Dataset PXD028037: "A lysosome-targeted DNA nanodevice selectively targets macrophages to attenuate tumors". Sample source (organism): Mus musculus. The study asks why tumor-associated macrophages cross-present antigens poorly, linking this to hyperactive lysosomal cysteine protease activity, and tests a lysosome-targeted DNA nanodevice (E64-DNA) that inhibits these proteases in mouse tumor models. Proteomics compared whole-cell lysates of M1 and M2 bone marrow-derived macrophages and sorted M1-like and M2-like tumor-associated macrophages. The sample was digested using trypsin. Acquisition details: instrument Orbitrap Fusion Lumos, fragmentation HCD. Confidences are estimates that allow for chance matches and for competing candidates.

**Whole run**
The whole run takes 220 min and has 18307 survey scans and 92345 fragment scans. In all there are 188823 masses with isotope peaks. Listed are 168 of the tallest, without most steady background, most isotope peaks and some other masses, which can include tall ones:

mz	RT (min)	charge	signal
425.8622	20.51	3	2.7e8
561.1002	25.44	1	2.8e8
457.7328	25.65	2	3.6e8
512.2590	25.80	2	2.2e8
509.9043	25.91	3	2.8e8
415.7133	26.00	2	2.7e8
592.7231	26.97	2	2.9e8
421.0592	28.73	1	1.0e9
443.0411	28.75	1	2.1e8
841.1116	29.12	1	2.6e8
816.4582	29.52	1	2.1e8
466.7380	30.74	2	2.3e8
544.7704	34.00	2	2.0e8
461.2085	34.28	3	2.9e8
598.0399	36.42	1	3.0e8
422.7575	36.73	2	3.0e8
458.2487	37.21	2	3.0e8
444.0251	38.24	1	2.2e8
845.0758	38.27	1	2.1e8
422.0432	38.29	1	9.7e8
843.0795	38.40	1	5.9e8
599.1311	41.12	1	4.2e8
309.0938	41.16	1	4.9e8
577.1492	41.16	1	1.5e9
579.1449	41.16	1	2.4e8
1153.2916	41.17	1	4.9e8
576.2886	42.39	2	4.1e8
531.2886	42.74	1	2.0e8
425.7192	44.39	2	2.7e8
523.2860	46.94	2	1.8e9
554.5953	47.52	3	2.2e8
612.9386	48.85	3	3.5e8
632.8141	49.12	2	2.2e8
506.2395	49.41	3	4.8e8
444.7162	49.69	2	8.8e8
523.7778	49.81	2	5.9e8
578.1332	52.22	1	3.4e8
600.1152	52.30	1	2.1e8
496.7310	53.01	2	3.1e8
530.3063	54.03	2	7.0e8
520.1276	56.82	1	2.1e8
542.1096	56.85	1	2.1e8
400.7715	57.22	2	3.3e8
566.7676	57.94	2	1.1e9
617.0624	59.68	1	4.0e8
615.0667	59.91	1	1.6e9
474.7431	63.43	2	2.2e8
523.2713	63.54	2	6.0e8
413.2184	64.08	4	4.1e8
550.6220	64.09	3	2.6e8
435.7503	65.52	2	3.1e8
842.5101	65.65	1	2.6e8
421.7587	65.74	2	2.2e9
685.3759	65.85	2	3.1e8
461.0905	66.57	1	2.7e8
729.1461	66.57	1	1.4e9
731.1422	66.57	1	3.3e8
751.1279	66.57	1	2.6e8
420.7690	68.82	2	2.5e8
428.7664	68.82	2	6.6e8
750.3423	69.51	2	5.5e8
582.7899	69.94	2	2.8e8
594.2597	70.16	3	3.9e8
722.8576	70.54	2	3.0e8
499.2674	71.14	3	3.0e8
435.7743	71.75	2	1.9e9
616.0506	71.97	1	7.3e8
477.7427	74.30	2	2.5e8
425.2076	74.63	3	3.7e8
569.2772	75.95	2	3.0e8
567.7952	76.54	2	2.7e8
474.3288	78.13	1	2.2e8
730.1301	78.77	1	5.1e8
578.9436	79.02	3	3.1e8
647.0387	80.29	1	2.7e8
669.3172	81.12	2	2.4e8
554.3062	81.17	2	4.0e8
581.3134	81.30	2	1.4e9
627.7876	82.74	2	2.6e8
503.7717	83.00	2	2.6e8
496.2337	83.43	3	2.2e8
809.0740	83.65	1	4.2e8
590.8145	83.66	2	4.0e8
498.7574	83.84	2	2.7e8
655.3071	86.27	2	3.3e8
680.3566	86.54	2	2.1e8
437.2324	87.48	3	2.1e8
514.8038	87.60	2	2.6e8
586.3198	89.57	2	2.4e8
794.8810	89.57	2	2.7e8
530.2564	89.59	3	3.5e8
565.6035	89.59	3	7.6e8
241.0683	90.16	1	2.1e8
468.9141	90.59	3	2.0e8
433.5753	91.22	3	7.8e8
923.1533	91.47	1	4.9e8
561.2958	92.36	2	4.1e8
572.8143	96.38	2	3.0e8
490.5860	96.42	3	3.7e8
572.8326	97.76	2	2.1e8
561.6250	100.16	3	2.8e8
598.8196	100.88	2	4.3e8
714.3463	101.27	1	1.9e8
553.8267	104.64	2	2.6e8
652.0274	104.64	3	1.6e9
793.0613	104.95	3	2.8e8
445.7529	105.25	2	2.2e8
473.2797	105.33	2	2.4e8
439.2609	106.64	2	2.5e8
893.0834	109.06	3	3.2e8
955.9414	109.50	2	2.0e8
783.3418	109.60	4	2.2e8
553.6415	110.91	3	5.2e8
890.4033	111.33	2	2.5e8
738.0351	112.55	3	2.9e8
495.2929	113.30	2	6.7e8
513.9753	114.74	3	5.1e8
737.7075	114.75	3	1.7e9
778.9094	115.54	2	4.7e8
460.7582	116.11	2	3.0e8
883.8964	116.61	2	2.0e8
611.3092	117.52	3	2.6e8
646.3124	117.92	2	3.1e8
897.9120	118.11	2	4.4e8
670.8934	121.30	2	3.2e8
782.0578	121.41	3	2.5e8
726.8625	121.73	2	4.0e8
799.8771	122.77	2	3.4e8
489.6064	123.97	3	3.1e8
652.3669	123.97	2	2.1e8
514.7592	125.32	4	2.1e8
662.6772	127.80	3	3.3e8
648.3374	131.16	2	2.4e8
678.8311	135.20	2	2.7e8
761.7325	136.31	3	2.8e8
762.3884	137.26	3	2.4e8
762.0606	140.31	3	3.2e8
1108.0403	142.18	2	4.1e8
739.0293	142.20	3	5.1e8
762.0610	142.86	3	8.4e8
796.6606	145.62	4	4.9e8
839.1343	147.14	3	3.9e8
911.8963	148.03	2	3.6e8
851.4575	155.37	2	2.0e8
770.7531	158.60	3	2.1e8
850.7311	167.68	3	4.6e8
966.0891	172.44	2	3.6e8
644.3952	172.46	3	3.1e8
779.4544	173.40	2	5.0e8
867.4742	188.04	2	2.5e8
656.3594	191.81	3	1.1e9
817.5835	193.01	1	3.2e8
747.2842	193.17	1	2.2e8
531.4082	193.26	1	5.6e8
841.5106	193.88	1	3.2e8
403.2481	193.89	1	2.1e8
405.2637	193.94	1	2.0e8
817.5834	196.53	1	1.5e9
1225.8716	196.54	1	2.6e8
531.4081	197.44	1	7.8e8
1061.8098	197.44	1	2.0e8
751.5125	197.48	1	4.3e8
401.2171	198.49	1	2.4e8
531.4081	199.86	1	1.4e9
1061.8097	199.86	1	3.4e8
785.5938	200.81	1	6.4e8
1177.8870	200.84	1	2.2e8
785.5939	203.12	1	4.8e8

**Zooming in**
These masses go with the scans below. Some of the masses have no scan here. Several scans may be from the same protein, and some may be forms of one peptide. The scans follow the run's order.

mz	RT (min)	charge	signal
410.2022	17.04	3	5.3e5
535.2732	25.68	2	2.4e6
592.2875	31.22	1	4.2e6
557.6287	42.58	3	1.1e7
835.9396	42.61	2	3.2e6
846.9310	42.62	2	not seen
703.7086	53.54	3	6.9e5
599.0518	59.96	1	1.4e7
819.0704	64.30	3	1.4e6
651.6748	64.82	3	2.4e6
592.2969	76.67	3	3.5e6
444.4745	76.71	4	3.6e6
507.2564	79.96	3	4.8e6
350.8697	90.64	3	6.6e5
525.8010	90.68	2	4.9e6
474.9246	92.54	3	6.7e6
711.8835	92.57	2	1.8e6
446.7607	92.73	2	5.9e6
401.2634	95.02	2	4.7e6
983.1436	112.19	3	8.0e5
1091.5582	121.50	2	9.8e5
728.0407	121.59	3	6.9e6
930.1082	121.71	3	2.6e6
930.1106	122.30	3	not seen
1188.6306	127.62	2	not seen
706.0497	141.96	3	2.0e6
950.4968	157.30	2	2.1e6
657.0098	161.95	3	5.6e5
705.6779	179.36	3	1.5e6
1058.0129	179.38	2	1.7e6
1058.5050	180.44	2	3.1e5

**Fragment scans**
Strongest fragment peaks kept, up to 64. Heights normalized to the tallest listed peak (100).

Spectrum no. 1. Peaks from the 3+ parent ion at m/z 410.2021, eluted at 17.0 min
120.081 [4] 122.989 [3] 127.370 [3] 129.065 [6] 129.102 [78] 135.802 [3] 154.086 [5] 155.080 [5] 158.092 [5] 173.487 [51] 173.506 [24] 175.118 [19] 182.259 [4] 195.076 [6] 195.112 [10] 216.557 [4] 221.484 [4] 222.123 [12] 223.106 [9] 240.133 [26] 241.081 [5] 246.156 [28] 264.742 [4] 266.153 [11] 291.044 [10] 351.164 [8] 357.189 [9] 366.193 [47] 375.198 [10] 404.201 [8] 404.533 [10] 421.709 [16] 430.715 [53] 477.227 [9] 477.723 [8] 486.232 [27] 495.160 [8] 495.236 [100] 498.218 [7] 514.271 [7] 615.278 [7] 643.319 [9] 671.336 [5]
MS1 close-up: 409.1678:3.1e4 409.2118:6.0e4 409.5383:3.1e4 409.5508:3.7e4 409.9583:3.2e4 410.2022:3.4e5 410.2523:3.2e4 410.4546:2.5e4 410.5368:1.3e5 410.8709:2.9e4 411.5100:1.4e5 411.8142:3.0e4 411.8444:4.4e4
Best match: [Gln->pyro-Glu]-QKEEAEREAR
ID confidence: 0.99
Peak identities:
* 175.118 = y1
* 246.156 = y2
* 375.198 = y3
* 266.153 = y4++
* 366.193 = y6++
* 430.715 = y7++
* 495.236 = y8++
* 240.133 = b2
* 498.218 = b4
* 158.092 = y1-NH3
* 357.189 = y3-H2O
* 514.271 = y4-NH3
* 643.319 = y5-NH3
* 421.709 = y7-H2O++
* 486.232 = y8-H2O++
* 222.123 = b2-H2O
* 223.106 = b2-NH3
* 351.164 = b3-H2O
* 404.201 = parent-H2O+++
* 404.533 = parent-H2O+++ 13C

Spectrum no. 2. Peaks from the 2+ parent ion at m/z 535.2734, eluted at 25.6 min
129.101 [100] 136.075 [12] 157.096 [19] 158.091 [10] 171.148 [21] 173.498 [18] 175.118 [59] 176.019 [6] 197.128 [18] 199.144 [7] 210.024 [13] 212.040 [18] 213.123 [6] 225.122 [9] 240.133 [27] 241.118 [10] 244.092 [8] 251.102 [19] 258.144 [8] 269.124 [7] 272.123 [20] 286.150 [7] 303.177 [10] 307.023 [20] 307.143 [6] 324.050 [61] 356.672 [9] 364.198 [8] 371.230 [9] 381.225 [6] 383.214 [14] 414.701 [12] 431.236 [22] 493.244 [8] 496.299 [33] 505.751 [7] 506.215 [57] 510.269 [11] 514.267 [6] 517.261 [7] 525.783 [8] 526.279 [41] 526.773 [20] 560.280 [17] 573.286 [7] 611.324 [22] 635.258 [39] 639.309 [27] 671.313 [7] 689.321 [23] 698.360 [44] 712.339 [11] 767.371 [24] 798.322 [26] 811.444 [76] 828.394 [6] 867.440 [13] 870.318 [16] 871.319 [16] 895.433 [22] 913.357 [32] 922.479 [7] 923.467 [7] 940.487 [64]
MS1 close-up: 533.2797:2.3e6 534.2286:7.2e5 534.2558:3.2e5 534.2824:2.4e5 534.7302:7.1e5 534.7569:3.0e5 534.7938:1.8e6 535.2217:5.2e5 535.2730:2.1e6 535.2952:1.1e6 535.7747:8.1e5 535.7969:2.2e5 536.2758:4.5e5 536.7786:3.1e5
Best match: [Gln->pyro-Glu]-QLREEQQR
ID confidence: 0.99
Peak identities:
* 175.118 = y1
* 303.177 = y2
* 431.236 = y3
* 560.280 = y4
* 689.321 = y5
* 225.122 = b2
* 381.225 = b3
* 510.269 = b4
* 639.309 = b5
* 767.371 = b6
* 895.433 = b7
* 158.091 = y1-NH3
* 286.150 = y2-NH3
* 671.313 = y5-H2O
* 828.394 = y6-NH3
* 414.701 = y6-NH3++
* 940.487 = y7-H2O
* 364.198 = b3-NH3
* 493.244 = b4-NH3
* 197.128 = a2
Looks chimeric with: KELSDIAHR (2+), giving b2 258.144, b3 371.230, y3 383.214, y4 496.299, b5 573.286, y5 611.324, y6 698.360, y7 811.444

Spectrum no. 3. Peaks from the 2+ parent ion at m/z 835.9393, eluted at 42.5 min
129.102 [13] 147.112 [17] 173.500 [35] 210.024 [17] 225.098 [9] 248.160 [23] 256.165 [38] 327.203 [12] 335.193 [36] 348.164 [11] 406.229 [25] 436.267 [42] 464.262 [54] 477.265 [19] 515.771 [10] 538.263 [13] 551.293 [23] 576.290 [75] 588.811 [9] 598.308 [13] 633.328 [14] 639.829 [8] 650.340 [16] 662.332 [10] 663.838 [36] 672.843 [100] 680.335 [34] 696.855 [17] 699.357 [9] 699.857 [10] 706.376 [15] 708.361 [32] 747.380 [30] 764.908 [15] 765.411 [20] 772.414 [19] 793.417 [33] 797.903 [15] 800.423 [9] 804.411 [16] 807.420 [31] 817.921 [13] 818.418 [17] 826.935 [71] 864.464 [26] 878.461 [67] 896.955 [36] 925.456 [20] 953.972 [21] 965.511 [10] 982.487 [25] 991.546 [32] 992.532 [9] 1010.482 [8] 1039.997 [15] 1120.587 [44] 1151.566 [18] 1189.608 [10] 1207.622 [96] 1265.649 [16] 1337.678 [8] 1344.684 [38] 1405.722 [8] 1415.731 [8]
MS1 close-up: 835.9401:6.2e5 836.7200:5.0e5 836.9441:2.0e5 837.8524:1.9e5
Best match: AALAHSEIATTQAASTK
ID confidence: 0.99
Peak identities:
* 147.112 = y1
* 248.160 = y2
* 335.193 = y3
* 406.229 = y4
* 477.265 = y5
* 706.376 = y7
* 807.420 = y8
* 878.461 = y9
* 991.546 = y10
* 1120.587 = y11
* 1207.622 = y12
* 1344.684 = y13
* 672.843 = y13++
* 1415.731 = y14
* 708.361 = y14++
* 764.908 = y15++
* 800.423 = y16++
* 256.165 = b3
* 327.203 = b4
* 464.262 = b5
* 551.293 = b6
* 680.335 = b7
* 793.417 = b8
* 864.464 = b9
* 965.511 = b10
* 1265.649 = b13
* 633.328 = b13++
* 129.102 = y1-H2O
* 1189.608 = y12-H2O
* 663.838 = y13-H2O++
* 699.357 = y14-H2O++
* 699.857 = y14-NH3++
* 662.332 = b7-H2O
* 588.811 = b12-H2O++
* 1405.722 = b15-H2O
* 436.267 = a5
* 826.935 = parent-H2O++
* 225.098 = internal-HS
* 765.411 = y15++ 13C

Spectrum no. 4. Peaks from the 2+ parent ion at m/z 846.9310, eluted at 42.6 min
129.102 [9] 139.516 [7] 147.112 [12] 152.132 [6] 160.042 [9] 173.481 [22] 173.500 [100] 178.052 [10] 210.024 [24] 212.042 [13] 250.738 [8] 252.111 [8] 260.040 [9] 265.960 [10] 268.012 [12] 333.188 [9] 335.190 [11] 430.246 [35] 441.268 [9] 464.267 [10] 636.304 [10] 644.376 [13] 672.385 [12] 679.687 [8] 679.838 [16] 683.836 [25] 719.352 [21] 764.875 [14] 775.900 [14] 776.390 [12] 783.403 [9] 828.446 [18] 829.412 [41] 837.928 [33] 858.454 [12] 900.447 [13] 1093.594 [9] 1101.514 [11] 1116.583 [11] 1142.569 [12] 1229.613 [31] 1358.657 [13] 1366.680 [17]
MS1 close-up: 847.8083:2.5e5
Best match: no confident match

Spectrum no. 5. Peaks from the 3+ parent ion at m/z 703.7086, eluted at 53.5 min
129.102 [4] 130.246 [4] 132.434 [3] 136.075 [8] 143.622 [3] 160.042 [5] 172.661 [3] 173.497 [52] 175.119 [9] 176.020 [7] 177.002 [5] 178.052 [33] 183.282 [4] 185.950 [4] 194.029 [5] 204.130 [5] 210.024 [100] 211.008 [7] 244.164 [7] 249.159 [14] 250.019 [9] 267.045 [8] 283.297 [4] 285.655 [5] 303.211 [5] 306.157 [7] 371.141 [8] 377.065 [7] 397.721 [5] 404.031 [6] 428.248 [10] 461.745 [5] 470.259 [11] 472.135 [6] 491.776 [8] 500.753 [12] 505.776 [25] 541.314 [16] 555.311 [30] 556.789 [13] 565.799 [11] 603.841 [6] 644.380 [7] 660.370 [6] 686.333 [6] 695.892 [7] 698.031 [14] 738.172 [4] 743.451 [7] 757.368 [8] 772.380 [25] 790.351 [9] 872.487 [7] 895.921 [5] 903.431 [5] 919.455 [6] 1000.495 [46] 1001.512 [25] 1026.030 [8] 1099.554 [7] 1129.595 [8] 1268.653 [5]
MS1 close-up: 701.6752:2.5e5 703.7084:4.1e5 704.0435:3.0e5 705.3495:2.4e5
Best match: RRQEQIQAVPIANC[Carbamidomethyl]QAAR
ID confidence: 0.90
Peak identities:
* 175.119 = y1
* 790.351 = y7
* 903.431 = y8
* 1000.495 = y9
* 500.753 = y9++
* 1099.554 = y10
* 285.655 = b4++
* 470.259 = b7++
* 505.776 = b8++
* 555.311 = b9++
* 603.841 = b10++
* 660.370 = b11++
* 695.892 = b12++
* 397.721 = b6-NH3++
* 461.745 = b7-NH3++
* 698.031 = parent-NH3+++

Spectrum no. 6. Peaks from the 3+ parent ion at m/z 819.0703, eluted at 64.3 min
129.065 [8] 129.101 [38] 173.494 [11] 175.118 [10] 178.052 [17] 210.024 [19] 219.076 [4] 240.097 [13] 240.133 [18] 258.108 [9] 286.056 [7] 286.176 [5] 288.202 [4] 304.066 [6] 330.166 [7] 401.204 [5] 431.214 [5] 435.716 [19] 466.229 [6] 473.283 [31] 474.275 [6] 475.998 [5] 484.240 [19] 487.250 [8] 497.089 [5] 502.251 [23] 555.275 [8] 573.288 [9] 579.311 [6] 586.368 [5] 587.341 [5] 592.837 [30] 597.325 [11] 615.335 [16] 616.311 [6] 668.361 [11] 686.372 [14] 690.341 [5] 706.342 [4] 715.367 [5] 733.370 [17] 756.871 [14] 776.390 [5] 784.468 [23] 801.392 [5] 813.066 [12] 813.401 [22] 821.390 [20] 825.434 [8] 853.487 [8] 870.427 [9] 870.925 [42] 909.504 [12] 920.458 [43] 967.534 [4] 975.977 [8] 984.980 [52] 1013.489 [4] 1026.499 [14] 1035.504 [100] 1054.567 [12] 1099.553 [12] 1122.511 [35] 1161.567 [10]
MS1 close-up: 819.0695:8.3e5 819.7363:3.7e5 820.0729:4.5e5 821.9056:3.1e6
Best match: GAEKTEVVETTQVYTEEETRR
ID confidence: 0.99
Peak identities:
* 175.118 = y1
* 690.341 = y5
* 920.458 = y7
* 706.342 = y11++
* 756.871 = y12++
* 821.390 = y13++
* 870.925 = y14++
* 984.980 = y16++
* 1035.504 = y17++
* 1099.553 = y18++
* 733.370 = y18+++
* 129.065 = b2
* 258.108 = b3
* 487.250 = b5
* 715.367 = b7
* 573.288 = b11++
* 801.392 = y6-H2O
* 401.204 = y6-H2O++
* 975.977 = y16-H2O++
* 240.097 = b3-H2O
* 1026.499 = b10-H2O
* 813.066 = parent-H2O+++
* 813.401 = parent-NH3+++
* 330.166 = internal-TEV
* 431.214 = internal-VETT

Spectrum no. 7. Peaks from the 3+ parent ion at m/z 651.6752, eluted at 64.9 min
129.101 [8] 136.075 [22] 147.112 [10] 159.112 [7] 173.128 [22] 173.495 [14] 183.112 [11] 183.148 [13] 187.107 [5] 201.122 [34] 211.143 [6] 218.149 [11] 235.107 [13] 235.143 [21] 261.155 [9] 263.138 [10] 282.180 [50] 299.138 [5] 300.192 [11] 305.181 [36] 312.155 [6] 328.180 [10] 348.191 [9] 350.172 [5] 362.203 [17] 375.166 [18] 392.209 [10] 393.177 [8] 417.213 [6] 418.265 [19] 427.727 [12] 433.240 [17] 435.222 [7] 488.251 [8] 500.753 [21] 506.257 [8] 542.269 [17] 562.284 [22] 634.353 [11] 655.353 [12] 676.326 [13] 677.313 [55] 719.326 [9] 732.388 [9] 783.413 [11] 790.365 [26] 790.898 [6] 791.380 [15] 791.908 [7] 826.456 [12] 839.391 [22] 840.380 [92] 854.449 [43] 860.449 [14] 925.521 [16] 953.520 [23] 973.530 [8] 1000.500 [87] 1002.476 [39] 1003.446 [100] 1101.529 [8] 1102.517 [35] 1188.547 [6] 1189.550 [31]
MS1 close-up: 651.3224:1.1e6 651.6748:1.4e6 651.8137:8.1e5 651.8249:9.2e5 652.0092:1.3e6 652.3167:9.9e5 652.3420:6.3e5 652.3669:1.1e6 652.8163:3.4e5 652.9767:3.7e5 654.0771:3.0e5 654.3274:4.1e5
Against scan 5, the neutral mass is about 156.10 Da lighter. The peaks in common include that scan's y7, y9 and y9++. Moved by the same mass, divided by the ion's charge: that scan's b7++ to 392.209 (b6++ here), b8++ to 427.727 (b7++ here).
Best match: RQEQIQAVPIANC[Carbamidomethyl]QAAR
ID confidence: 0.90
Peak identities:
* 719.326 = y6
* 790.365 = y7
* 1000.500 = y9
* 500.753 = y9++
* 542.269 = b4
* 655.353 = b5
* 328.180 = b5++
* 783.413 = b6
* 392.209 = b6++
* 854.449 = b7
* 427.727 = b7++
* 953.520 = b8
* 826.456 = a7
* 925.521 = a8
* 282.180 = internal-PIA
Looks chimeric with: ISVYYNEATGGK (2+), giving y1 147.112, b2 201.122, y3 261.155, b3 300.192, y4 362.203, y5 433.240, y6 562.284, y7 676.326, y8 839.391, y10 1101.529, y11 1188.547

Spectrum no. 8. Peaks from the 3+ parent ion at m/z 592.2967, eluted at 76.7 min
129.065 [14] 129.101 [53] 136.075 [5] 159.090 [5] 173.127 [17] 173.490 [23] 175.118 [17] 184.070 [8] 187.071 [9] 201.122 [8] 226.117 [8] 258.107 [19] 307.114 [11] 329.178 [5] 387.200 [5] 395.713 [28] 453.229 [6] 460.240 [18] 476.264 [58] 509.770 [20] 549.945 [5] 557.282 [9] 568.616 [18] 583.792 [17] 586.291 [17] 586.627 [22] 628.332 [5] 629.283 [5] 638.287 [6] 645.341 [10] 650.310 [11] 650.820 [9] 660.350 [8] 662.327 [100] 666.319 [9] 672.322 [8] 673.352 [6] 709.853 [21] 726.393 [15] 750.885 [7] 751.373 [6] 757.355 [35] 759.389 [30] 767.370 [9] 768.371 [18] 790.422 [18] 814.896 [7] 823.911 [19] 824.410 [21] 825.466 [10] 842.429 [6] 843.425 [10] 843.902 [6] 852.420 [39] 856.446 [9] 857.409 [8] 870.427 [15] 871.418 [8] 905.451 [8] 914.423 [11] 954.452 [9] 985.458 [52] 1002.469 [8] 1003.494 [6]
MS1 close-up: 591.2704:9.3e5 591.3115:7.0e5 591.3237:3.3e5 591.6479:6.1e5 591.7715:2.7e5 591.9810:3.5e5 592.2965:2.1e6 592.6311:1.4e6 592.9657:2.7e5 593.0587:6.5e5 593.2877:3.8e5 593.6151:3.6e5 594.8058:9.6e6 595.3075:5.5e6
Best match: AGEVERDLDKADGMIR
ID confidence: 0.99
Peak identities:
* 175.118 = y1
* 476.264 = y4
* 662.327 = y6
* 790.422 = y7
* 395.713 = y7++
* 905.451 = y8
* 453.229 = y8++
* 509.770 = y9++
* 645.341 = y11++
* 709.853 = y12++
* 759.389 = y13++
* 823.911 = y14++
* 852.420 = y15++
* 568.616 = y15+++
* 129.065 = b2
* 258.107 = b3
* 757.355 = b7
* 870.427 = b8
* 985.458 = b9
* 557.282 = b10++
* 650.310 = b12++
* 387.200 = y7-NH3++
* 750.885 = y13-NH3++
* 814.896 = y14-H2O++
* 843.425 = y15-H2O++
* 843.902 = y15-NH3++
* 583.792 = b11-H2O++
* 842.429 = a8
* 586.291 = parent-H2O+++
* 586.627 = parent-NH3+++
* 187.071 = internal-GE
* 824.410 = y14++ 13C

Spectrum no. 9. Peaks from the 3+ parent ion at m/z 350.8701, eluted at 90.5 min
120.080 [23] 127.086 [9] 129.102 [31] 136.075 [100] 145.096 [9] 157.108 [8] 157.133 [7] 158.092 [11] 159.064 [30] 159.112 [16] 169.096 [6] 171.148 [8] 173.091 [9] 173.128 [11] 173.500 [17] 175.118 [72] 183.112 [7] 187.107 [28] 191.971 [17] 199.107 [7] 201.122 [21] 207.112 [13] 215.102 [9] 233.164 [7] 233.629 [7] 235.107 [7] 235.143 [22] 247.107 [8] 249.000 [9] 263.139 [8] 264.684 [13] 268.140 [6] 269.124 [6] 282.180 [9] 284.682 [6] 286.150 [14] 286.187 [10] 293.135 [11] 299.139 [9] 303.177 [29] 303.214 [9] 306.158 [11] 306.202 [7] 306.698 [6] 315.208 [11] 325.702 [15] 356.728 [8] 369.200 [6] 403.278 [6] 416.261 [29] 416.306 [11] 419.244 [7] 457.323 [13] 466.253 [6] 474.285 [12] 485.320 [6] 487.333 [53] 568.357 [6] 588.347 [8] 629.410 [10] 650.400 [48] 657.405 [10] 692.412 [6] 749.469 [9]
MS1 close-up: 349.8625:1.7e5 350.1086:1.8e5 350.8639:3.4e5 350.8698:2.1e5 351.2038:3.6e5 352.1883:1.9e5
Best match: LSVYTALQR
ID confidence: 0.98
Peak identities:
* 175.118 = y1
* 303.177 = y2
* 416.261 = y3
* 588.347 = y5
* 201.122 = b2
* 157.108 = y1-H2O
* 158.092 = y1-NH3
* 286.150 = y2-NH3
* 183.112 = b2-H2O
* 282.180 = b3-H2O
* 173.128 = a2
* 136.075 = Imm-Y

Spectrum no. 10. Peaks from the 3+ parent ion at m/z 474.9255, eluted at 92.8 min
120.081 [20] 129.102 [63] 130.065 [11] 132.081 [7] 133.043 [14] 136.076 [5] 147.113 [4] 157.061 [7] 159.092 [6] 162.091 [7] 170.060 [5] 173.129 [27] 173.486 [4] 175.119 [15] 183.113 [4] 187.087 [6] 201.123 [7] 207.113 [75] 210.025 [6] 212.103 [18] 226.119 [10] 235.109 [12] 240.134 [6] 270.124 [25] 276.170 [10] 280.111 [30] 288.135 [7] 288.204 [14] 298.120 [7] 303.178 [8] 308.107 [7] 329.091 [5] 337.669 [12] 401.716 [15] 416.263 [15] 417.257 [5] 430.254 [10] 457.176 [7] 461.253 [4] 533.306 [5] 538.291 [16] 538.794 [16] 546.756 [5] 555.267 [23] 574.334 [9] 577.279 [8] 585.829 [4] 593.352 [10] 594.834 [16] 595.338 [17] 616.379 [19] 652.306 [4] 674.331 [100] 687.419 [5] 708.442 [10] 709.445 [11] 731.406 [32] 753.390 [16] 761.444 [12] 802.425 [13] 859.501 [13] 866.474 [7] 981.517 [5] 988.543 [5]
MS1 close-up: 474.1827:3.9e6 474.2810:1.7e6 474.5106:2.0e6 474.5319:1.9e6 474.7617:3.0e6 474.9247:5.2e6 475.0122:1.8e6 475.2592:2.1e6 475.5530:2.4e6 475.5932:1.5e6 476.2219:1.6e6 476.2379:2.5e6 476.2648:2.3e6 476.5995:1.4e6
Best match: SFLSEKDSLLQR
ID confidence: 0.99
Peak identities:
* 175.119 = y1
* 303.178 = y2
* 416.263 = y3
* 616.379 = y5
* 731.406 = y6
* 859.501 = y7
* 430.254 = y7++
* 988.543 = y8
* 538.291 = y9++
* 594.834 = y10++
* 235.109 = b2
* 585.829 = y10-H2O++
* 207.113 = a2
* 120.081 = Imm-F
* 538.794 = y9++ 13C
* 595.338 = y10++ 13C
Looks chimeric with: FKGQILMPNIGYGSNKK (4+), giving y1 147.113, b2 276.170, b4 461.253, y5 533.306, b5 574.334, b6 687.419, y7 753.390, y8 866.474

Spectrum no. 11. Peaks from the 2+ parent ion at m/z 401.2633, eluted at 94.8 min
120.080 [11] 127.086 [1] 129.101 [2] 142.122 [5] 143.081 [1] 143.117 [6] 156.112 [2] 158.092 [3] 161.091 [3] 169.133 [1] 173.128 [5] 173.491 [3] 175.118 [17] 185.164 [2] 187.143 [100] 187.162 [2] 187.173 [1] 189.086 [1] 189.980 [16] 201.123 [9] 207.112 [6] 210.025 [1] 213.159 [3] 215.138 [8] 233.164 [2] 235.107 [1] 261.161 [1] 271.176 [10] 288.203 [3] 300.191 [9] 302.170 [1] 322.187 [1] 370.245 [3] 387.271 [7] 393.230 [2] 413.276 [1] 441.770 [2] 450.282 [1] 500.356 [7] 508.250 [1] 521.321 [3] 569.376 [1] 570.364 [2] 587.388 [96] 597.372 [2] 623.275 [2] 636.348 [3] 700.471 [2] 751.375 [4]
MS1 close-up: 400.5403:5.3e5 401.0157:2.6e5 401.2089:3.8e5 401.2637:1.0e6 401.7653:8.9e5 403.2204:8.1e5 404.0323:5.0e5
Best match: TISLVIR
ID confidence: 0.99
Peak identities:
* 175.118 = y1
* 288.203 = y2
* 387.271 = y3
* 500.356 = y4
* 587.388 = y5
* 700.471 = y6
* 215.138 = b2
* 302.170 = b3
* 158.092 = y1-NH3
* 271.176 = y2-NH3
* 370.245 = y3-NH3
* 569.376 = y5-H2O
* 570.364 = y5-NH3
* 187.143 = a2
* 173.128 = internal-IS-CO
* 185.164 = internal-LV-CO
* 201.123 = internal-IS
* 213.159 = internal-LV
* 300.191 = internal-SLV
* 413.276 = internal-ISLV

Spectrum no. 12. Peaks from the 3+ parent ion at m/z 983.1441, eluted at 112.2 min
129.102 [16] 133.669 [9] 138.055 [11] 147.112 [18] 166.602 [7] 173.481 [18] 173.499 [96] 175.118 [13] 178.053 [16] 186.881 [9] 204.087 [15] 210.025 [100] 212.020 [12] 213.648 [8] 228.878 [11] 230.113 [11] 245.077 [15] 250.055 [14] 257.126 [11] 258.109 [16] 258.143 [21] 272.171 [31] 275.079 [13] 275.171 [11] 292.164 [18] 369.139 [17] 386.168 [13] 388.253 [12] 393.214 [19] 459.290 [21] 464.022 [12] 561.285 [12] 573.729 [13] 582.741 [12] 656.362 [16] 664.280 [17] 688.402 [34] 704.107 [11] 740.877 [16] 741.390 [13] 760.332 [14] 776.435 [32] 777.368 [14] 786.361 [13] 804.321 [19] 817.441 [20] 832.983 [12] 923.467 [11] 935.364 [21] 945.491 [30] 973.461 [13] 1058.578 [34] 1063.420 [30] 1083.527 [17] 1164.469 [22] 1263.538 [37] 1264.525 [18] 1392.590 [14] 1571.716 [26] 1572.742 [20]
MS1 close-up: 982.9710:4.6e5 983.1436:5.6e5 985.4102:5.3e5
Best match: RMEEEEMQTVQQEQILQETQALQK
ID confidence: 0.99
Peak identities:
* 147.112 = y1
* 275.171 = y2
* 388.253 = y3
* 459.290 = y4
* 688.402 = y6
* 817.441 = y7
* 945.491 = y8
* 1058.578 = y9
* 804.321 = b6
* 935.364 = b7
* 1063.420 = b8
* 1164.469 = b9
* 582.741 = b9++
* 1263.538 = b10
* 760.332 = b12++
* 129.102 = y1-H2O
* 258.143 = y2-NH3
* 573.729 = b9-H2O++
* 386.168 = internal-QQE

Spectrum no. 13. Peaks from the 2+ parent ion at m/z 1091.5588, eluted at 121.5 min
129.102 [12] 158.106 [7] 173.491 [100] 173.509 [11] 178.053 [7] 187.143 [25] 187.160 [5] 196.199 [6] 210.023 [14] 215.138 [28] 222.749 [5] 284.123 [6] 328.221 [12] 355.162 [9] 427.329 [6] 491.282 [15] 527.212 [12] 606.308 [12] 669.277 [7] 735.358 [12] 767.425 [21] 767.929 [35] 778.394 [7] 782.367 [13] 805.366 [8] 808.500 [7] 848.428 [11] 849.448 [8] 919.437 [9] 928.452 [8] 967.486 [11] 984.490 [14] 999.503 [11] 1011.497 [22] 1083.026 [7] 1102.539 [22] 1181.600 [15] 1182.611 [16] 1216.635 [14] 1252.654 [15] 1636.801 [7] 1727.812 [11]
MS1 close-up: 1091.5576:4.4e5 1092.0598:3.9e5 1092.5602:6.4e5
Best match: TLLQGSGC[Carbamidomethyl]LAGIYLEDSKEK
ID confidence: 0.90
Peak identities:
* 491.282 = y4
* 606.308 = y5
* 735.358 = y6
* 848.428 = y7
* 1011.497 = y8
* 1181.600 = y10
* 1252.654 = y11
* 984.490 = y18++
* 215.138 = b2
* 328.221 = b3
* 129.102 = y1-H2O
* 919.437 = y17-NH3++
* 187.143 = a2
* 1083.026 = parent-NH3++
* 1182.611 = y10 13C

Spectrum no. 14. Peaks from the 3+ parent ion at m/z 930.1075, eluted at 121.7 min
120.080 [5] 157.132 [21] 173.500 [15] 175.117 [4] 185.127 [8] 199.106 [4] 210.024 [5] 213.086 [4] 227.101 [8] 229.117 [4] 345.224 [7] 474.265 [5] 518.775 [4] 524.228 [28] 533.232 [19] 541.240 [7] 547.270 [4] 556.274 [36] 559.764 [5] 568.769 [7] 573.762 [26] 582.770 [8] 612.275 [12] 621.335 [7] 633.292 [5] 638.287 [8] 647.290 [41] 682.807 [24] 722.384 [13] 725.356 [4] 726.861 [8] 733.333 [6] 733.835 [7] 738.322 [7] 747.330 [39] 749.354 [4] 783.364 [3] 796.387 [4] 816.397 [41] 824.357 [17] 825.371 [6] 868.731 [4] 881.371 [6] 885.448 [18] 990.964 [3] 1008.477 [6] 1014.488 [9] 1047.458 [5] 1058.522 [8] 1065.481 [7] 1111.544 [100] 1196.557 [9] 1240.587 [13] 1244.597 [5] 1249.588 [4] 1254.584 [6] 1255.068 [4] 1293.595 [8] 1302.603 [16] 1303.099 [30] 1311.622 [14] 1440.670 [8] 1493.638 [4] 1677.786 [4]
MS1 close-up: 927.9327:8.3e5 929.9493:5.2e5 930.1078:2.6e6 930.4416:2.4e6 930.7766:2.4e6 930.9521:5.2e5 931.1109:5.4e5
Best match: ALPN[Deamidated]GRDAPDGPSVEAEPEYTFEGLR
ID confidence: 0.95
Peak identities:
* 175.117 = y1
* 345.224 = y3
* 474.265 = y4
* 621.335 = y5
* 722.384 = y6
* 885.448 = y7
* 1014.488 = y8
* 1111.544 = y9
* 556.274 = y9++
* 1240.587 = y10
* 1311.622 = y11
* 1440.670 = y12
* 1196.557 = y22++
* 1302.603 = y24++
* 868.731 = y24+++
* 185.127 = b2
* 725.356 = b7
* 796.387 = b8
* 1008.477 = b10
* 1065.481 = b11
* 1249.588 = b13
* 1677.786 = b17
* 547.270 = y9-H2O++
* 612.275 = y10-NH3++
* 1293.595 = y11-H2O
* 157.132 = a2
* 199.106 = internal-EP-CO
* 213.086 = internal-PN[Deamidated]
* 227.101 = internal-EP
* 229.117 = internal-VE
* 541.240 = internal-PN[Deamidated]GRD
* 120.080 = Imm-F
* 1303.099 = y24++ 13C

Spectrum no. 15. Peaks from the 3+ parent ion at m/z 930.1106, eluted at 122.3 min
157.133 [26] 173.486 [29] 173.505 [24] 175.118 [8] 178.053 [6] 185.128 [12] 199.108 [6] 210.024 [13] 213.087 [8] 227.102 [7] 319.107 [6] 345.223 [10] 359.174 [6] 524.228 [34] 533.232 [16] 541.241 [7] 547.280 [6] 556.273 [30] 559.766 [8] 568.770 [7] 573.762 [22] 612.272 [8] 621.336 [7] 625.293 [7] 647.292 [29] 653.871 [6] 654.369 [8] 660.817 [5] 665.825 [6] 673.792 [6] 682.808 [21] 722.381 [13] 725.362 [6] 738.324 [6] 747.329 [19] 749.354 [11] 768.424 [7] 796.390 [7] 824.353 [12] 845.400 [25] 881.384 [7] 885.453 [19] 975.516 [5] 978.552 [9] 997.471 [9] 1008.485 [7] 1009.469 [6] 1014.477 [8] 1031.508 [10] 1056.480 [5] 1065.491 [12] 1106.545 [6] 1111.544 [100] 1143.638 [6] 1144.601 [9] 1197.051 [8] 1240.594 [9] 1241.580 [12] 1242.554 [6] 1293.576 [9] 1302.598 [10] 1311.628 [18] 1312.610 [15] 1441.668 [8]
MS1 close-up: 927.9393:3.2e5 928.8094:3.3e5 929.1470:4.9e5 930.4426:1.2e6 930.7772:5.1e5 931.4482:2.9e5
The same precursor as scan 14. Recurring here: that scan's y6, y7, y8, y9, y9++, y10, y11 and y24++.
Best match: ALPN[Deamidated]GRDAPDGPSVEAEPEYTFEGLR
ID confidence: 0.90
Peak identities:
* 175.118 = y1
* 345.223 = y3
* 621.336 = y5
* 722.381 = y6
* 885.453 = y7
* 1014.477 = y8
* 1111.544 = y9
* 556.273 = y9++
* 1240.594 = y10
* 1311.628 = y11
* 1302.598 = y24++
* 185.128 = b2
* 725.362 = b7
* 796.390 = b8
* 1008.485 = b10
* 1065.491 = b11
* 625.293 = b13++
* 997.471 = y8-NH3
* 612.272 = y10-NH3++
* 1293.576 = y24-H2O++
* 665.825 = b14-H2O++
* 1242.554 = b24-NH3++
* 157.133 = a2
* 199.108 = internal-EP-CO
* 213.087 = internal-PN[Deamidated]
* 227.102 = internal-EP

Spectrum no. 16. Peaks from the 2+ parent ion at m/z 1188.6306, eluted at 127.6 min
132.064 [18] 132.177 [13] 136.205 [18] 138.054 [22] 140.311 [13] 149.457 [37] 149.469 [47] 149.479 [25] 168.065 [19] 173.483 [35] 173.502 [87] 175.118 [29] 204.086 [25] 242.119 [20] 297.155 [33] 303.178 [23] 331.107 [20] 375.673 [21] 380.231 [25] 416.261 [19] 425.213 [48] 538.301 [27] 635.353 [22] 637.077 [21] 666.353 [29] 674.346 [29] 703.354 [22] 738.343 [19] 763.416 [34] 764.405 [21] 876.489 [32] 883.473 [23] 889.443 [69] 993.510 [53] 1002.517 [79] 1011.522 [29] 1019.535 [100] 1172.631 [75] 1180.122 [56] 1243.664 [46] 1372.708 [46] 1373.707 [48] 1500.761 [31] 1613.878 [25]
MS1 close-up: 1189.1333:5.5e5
Best match: [Gln->pyro-Glu]-QKVPAQQLQEAGILSQEELQR
ID confidence: 0.99
Peak identities:
* 175.118 = y1
* 303.178 = y2
* 416.261 = y3
* 674.346 = y5
* 889.443 = y7
* 1002.517 = y8
* 1172.631 = y10
* 1243.664 = y11
* 1372.708 = y12
* 1500.761 = y13
* 1613.878 = y14
* 1019.535 = y18++
* 635.353 = b6
* 763.416 = b7
* 876.489 = b8
* 1180.122 = parent-NH3++
* 297.155 = internal-PAQ
* 425.213 = internal-PAQQ
* 538.301 = internal-PAQQL
* 666.353 = internal-PAQQLQ
* 1373.707 = y12 13C

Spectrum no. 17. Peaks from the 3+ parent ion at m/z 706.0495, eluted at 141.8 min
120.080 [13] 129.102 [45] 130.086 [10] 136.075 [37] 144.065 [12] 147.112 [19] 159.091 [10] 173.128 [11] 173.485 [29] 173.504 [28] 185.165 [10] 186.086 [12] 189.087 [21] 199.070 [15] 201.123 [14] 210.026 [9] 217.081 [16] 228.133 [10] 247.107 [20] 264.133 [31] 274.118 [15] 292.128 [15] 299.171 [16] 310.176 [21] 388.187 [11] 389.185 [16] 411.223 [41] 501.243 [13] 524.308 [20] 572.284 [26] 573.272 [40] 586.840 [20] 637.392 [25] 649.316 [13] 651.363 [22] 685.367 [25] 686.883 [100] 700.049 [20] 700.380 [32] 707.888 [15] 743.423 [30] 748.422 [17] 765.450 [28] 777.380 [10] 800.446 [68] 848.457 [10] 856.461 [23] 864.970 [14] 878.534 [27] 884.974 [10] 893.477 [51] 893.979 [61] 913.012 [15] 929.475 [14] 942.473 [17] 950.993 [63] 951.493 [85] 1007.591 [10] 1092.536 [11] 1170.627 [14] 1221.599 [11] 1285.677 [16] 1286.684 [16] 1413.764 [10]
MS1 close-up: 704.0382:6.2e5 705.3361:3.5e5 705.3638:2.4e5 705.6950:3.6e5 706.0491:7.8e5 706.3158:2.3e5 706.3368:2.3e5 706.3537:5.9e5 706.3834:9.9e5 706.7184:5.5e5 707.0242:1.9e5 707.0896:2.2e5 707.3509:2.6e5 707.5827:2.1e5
Best match: QYINAIKDYELQLITYK
ID confidence: 0.99
Peak identities:
* 147.112 = y1
* 310.176 = y2
* 411.223 = y3
* 524.308 = y4
* 637.392 = y5
* 765.450 = y6
* 878.534 = y7
* 1007.591 = y8
* 1170.627 = y9
* 1285.677 = y10
* 1413.764 = y11
* 856.461 = y14++
* 913.012 = y15++
* 292.128 = b2
* 129.102 = y1-H2O
* 130.086 = y1-NH3
* 748.422 = y6-NH3
* 274.118 = b2-H2O
* 388.187 = b3-NH3
* 501.243 = b4-H2O
* 572.284 = b5-H2O
* 573.272 = b5-NH3
* 685.367 = b6-H2O
* 929.475 = b8-NH3
* 1092.536 = b9-NH3
* 264.133 = a2
* 700.049 = parent-H2O+++
* 700.380 = parent-NH3+++
* 299.171 = internal-INA
* 136.075 = Imm-Y
* 1286.684 = y10 13C

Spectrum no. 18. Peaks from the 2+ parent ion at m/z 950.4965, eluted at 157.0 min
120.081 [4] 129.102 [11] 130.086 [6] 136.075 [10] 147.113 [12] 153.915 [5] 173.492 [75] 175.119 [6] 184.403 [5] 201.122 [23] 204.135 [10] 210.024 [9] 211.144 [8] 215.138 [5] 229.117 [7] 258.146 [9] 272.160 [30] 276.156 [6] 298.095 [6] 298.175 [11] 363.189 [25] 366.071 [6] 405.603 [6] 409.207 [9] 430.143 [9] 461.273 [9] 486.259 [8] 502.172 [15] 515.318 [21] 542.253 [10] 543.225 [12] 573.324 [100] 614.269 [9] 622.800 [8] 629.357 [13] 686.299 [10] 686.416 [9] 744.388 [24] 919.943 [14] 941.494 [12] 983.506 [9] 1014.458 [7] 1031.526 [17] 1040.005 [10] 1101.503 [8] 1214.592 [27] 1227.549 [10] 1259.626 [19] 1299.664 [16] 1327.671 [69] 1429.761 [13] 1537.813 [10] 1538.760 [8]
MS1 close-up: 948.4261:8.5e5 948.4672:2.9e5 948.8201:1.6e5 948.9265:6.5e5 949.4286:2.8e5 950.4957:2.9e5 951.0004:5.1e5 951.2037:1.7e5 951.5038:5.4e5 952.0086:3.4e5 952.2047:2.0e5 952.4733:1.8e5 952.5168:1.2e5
Best match: C[Pyro-carbamidomethyl]RSDQLTGLSLLPLSEK
ID confidence: 0.70
Peak identities:
* 147.113 = y1
* 276.156 = y2
* 363.189 = y3
* 573.324 = y5
* 686.416 = y6
* 502.172 = b4
* 1014.458 = b9
* 1101.503 = b10
* 1214.592 = b11
* 1327.671 = b12
* 1537.813 = b14
* 129.102 = y1-H2O
* 130.086 = y1-NH3
* 258.146 = y2-H2O
* 542.253 = b10-H2O++
* 941.494 = parent-H2O++
* 201.122 = internal-LS
* 211.144 = internal-LP
* 215.138 = internal-LT
* 272.160 = internal-LTG
* 298.175 = internal-PLS

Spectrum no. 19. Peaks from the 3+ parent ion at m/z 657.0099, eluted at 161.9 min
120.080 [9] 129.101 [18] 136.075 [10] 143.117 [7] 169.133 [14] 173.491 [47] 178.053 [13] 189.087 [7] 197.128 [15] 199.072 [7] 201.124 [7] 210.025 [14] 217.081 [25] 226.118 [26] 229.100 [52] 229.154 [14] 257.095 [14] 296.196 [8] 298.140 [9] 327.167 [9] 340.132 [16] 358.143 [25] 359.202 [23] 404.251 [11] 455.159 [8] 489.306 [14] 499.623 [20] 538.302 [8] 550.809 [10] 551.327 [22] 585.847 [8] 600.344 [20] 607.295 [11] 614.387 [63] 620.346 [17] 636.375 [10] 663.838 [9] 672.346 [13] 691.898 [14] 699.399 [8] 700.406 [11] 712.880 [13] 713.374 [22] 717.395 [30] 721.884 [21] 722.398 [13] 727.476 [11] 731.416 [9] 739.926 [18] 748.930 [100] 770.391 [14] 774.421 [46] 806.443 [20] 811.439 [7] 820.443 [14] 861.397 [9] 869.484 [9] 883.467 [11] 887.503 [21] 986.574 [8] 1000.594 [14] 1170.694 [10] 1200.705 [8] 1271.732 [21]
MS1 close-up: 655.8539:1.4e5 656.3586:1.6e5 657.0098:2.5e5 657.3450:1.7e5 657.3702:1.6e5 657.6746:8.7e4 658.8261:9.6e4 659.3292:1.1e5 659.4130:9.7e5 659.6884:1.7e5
Best match: C[Pyro-carbamidomethyl]ITDPQTGLC[Carbamidomethyl]LLPLKEK
ID confidence: 0.70
Peak identities:
* 404.251 = y3
* 614.387 = y5
* 727.476 = y6
* 1000.594 = y8
* 1170.694 = y10
* 585.847 = y10++
* 1271.732 = y11
* 636.375 = y11++
* 700.406 = y12++
* 748.930 = y13++
* 806.443 = y14++
* 257.095 = b2
* 358.143 = b3
* 129.101 = y1-H2O
* 691.898 = y12-NH3++
* 739.926 = y13-H2O++
* 340.132 = b3-H2O
* 455.159 = b4-H2O
* 229.100 = a2
* 327.167 = internal-PQT

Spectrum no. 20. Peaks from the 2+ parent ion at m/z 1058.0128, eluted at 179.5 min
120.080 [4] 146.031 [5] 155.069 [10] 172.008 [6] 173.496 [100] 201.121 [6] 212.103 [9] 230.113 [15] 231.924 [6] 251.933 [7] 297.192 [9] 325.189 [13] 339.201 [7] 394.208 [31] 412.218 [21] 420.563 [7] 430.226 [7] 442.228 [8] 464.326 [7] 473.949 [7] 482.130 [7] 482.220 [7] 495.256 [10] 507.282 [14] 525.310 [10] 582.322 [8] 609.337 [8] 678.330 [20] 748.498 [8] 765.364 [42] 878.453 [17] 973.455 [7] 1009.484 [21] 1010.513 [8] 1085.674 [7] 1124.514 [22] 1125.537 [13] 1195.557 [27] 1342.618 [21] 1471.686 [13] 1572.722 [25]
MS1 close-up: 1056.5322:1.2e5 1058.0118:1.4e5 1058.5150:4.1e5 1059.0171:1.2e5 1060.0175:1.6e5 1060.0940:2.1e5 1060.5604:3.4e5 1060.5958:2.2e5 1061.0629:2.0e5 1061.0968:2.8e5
Best match: AGTLSITEFADMLSGNAGGFR
ID confidence: 0.99
Peak identities:
* 678.330 = y7
* 765.364 = y8
* 878.453 = y9
* 1009.484 = y10
* 1124.514 = y11
* 1195.557 = y12
* 1342.618 = y13
* 1471.686 = y14
* 1572.722 = y15
* 230.113 = b3
* 430.226 = b5
* 212.103 = b3-H2O
* 325.189 = b4-H2O
* 412.218 = b5-H2O
* 525.310 = b6-H2O
* 201.121 = internal-LS
* 120.080 = Imm-F

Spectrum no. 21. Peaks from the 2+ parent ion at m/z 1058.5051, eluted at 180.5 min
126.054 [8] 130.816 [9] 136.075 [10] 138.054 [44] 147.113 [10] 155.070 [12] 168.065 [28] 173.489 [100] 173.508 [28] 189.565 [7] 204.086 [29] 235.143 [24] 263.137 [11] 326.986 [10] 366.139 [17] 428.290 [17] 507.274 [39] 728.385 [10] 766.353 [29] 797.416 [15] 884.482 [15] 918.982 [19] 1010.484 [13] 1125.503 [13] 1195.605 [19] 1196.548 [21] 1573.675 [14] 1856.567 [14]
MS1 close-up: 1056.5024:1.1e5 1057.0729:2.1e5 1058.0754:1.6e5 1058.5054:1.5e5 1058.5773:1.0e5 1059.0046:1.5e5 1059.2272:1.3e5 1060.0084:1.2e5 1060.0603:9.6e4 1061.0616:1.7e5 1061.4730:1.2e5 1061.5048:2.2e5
Compared with scan 20, the neutral mass is about 0.98 Da heavier. Moved by the same mass: that scan's y8 to 766.353, y10 to 1010.484, y11 to 1125.503, y12 to 1196.548, y15 to 1573.675.
Best match: AGTLSITEFADMLSGN[Deamidated]AGGFR
ID confidence: 0.90
Peak identities:
* 507.274 = y5
* 766.353 = y8
* 1010.484 = y10
* 1125.503 = y11
* 1196.548 = y12
* 1573.675 = y15

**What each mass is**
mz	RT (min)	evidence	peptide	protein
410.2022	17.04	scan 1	[Gln->pyro-Glu]-QKEEAEREAR	Plec
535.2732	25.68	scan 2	[Gln->pyro-Glu]-QLREEQQR	Plec
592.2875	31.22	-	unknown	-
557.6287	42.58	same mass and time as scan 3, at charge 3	AALAHSEIATTQAASTK	Plec
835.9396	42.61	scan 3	AALAHSEIATTQAASTK	Plec
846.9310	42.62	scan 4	unknown	-
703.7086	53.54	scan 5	RRQEQIQAVPIANC[Carbamidomethyl]QAAR	Plec
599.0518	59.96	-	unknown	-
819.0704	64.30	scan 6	GAEKTEVVETTQVYTEEETRR	Plec
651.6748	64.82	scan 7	RQEQIQAVPIANC[Carbamidomethyl]QAAR	Plec
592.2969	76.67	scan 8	AGEVERDLDKADGMIR	Plec
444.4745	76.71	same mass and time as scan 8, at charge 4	AGEVERDLDKADGMIR	Plec
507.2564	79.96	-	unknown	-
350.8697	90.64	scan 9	LSVYTALQR	Plec
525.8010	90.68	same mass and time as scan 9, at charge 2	LSVYTALQR	Plec
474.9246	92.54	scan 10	SFLSEKDSLLQR	Plec
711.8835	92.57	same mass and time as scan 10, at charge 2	SFLSEKDSLLQR	Plec
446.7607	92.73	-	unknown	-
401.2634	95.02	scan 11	TISLVIR	Plec
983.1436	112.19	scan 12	RMEEEEMQTVQQEQILQETQALQK	a variant or close relative of Plec
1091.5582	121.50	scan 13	TLLQGSGC[Carbamidomethyl]LAGIYLEDSKEK	Plec
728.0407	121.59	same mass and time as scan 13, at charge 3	TLLQGSGC[Carbamidomethyl]LAGIYLEDSKEK	Plec
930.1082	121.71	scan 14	ALPN[Deamidated]GRDAPDGPSVEAEPEYTFEGLR	Plec
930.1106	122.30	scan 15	ALPN[Deamidated]GRDAPDGPSVEAEPEYTFEGLR	Plec
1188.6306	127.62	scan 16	[Gln->pyro-Glu]-QKVPAQQLQEAGILSQEELQR	Plec
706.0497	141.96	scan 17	QYINAIKDYELQLITYK	Plec
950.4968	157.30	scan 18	C[Pyro-carbamidomethyl]RSDQLTGLSLLPLSEK (uncertain)	Plec, if the peptide is right
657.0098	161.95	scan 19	C[Pyro-carbamidomethyl]ITDPQTGLC[Carbamidomethyl]LLPLKEK (uncertain)	Plec, if the peptide is right
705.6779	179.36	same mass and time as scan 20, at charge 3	AGTLSITEFADMLSGNAGGFR	Plec
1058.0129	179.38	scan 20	AGTLSITEFADMLSGNAGGFR	Plec
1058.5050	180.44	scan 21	AGTLSITEFADMLSGN[Deamidated]AGGFR	Plec

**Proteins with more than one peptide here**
- Scans 1, 2, 3, 5, 6, 7, 8, 9, 10, 11, 12, 13, 14, 15, 16, 17, 20 and 21: 16 peptides of Plectin (Plec, Q9QXS1) or of its close relatives. Scans 18 and 19 may belong here too.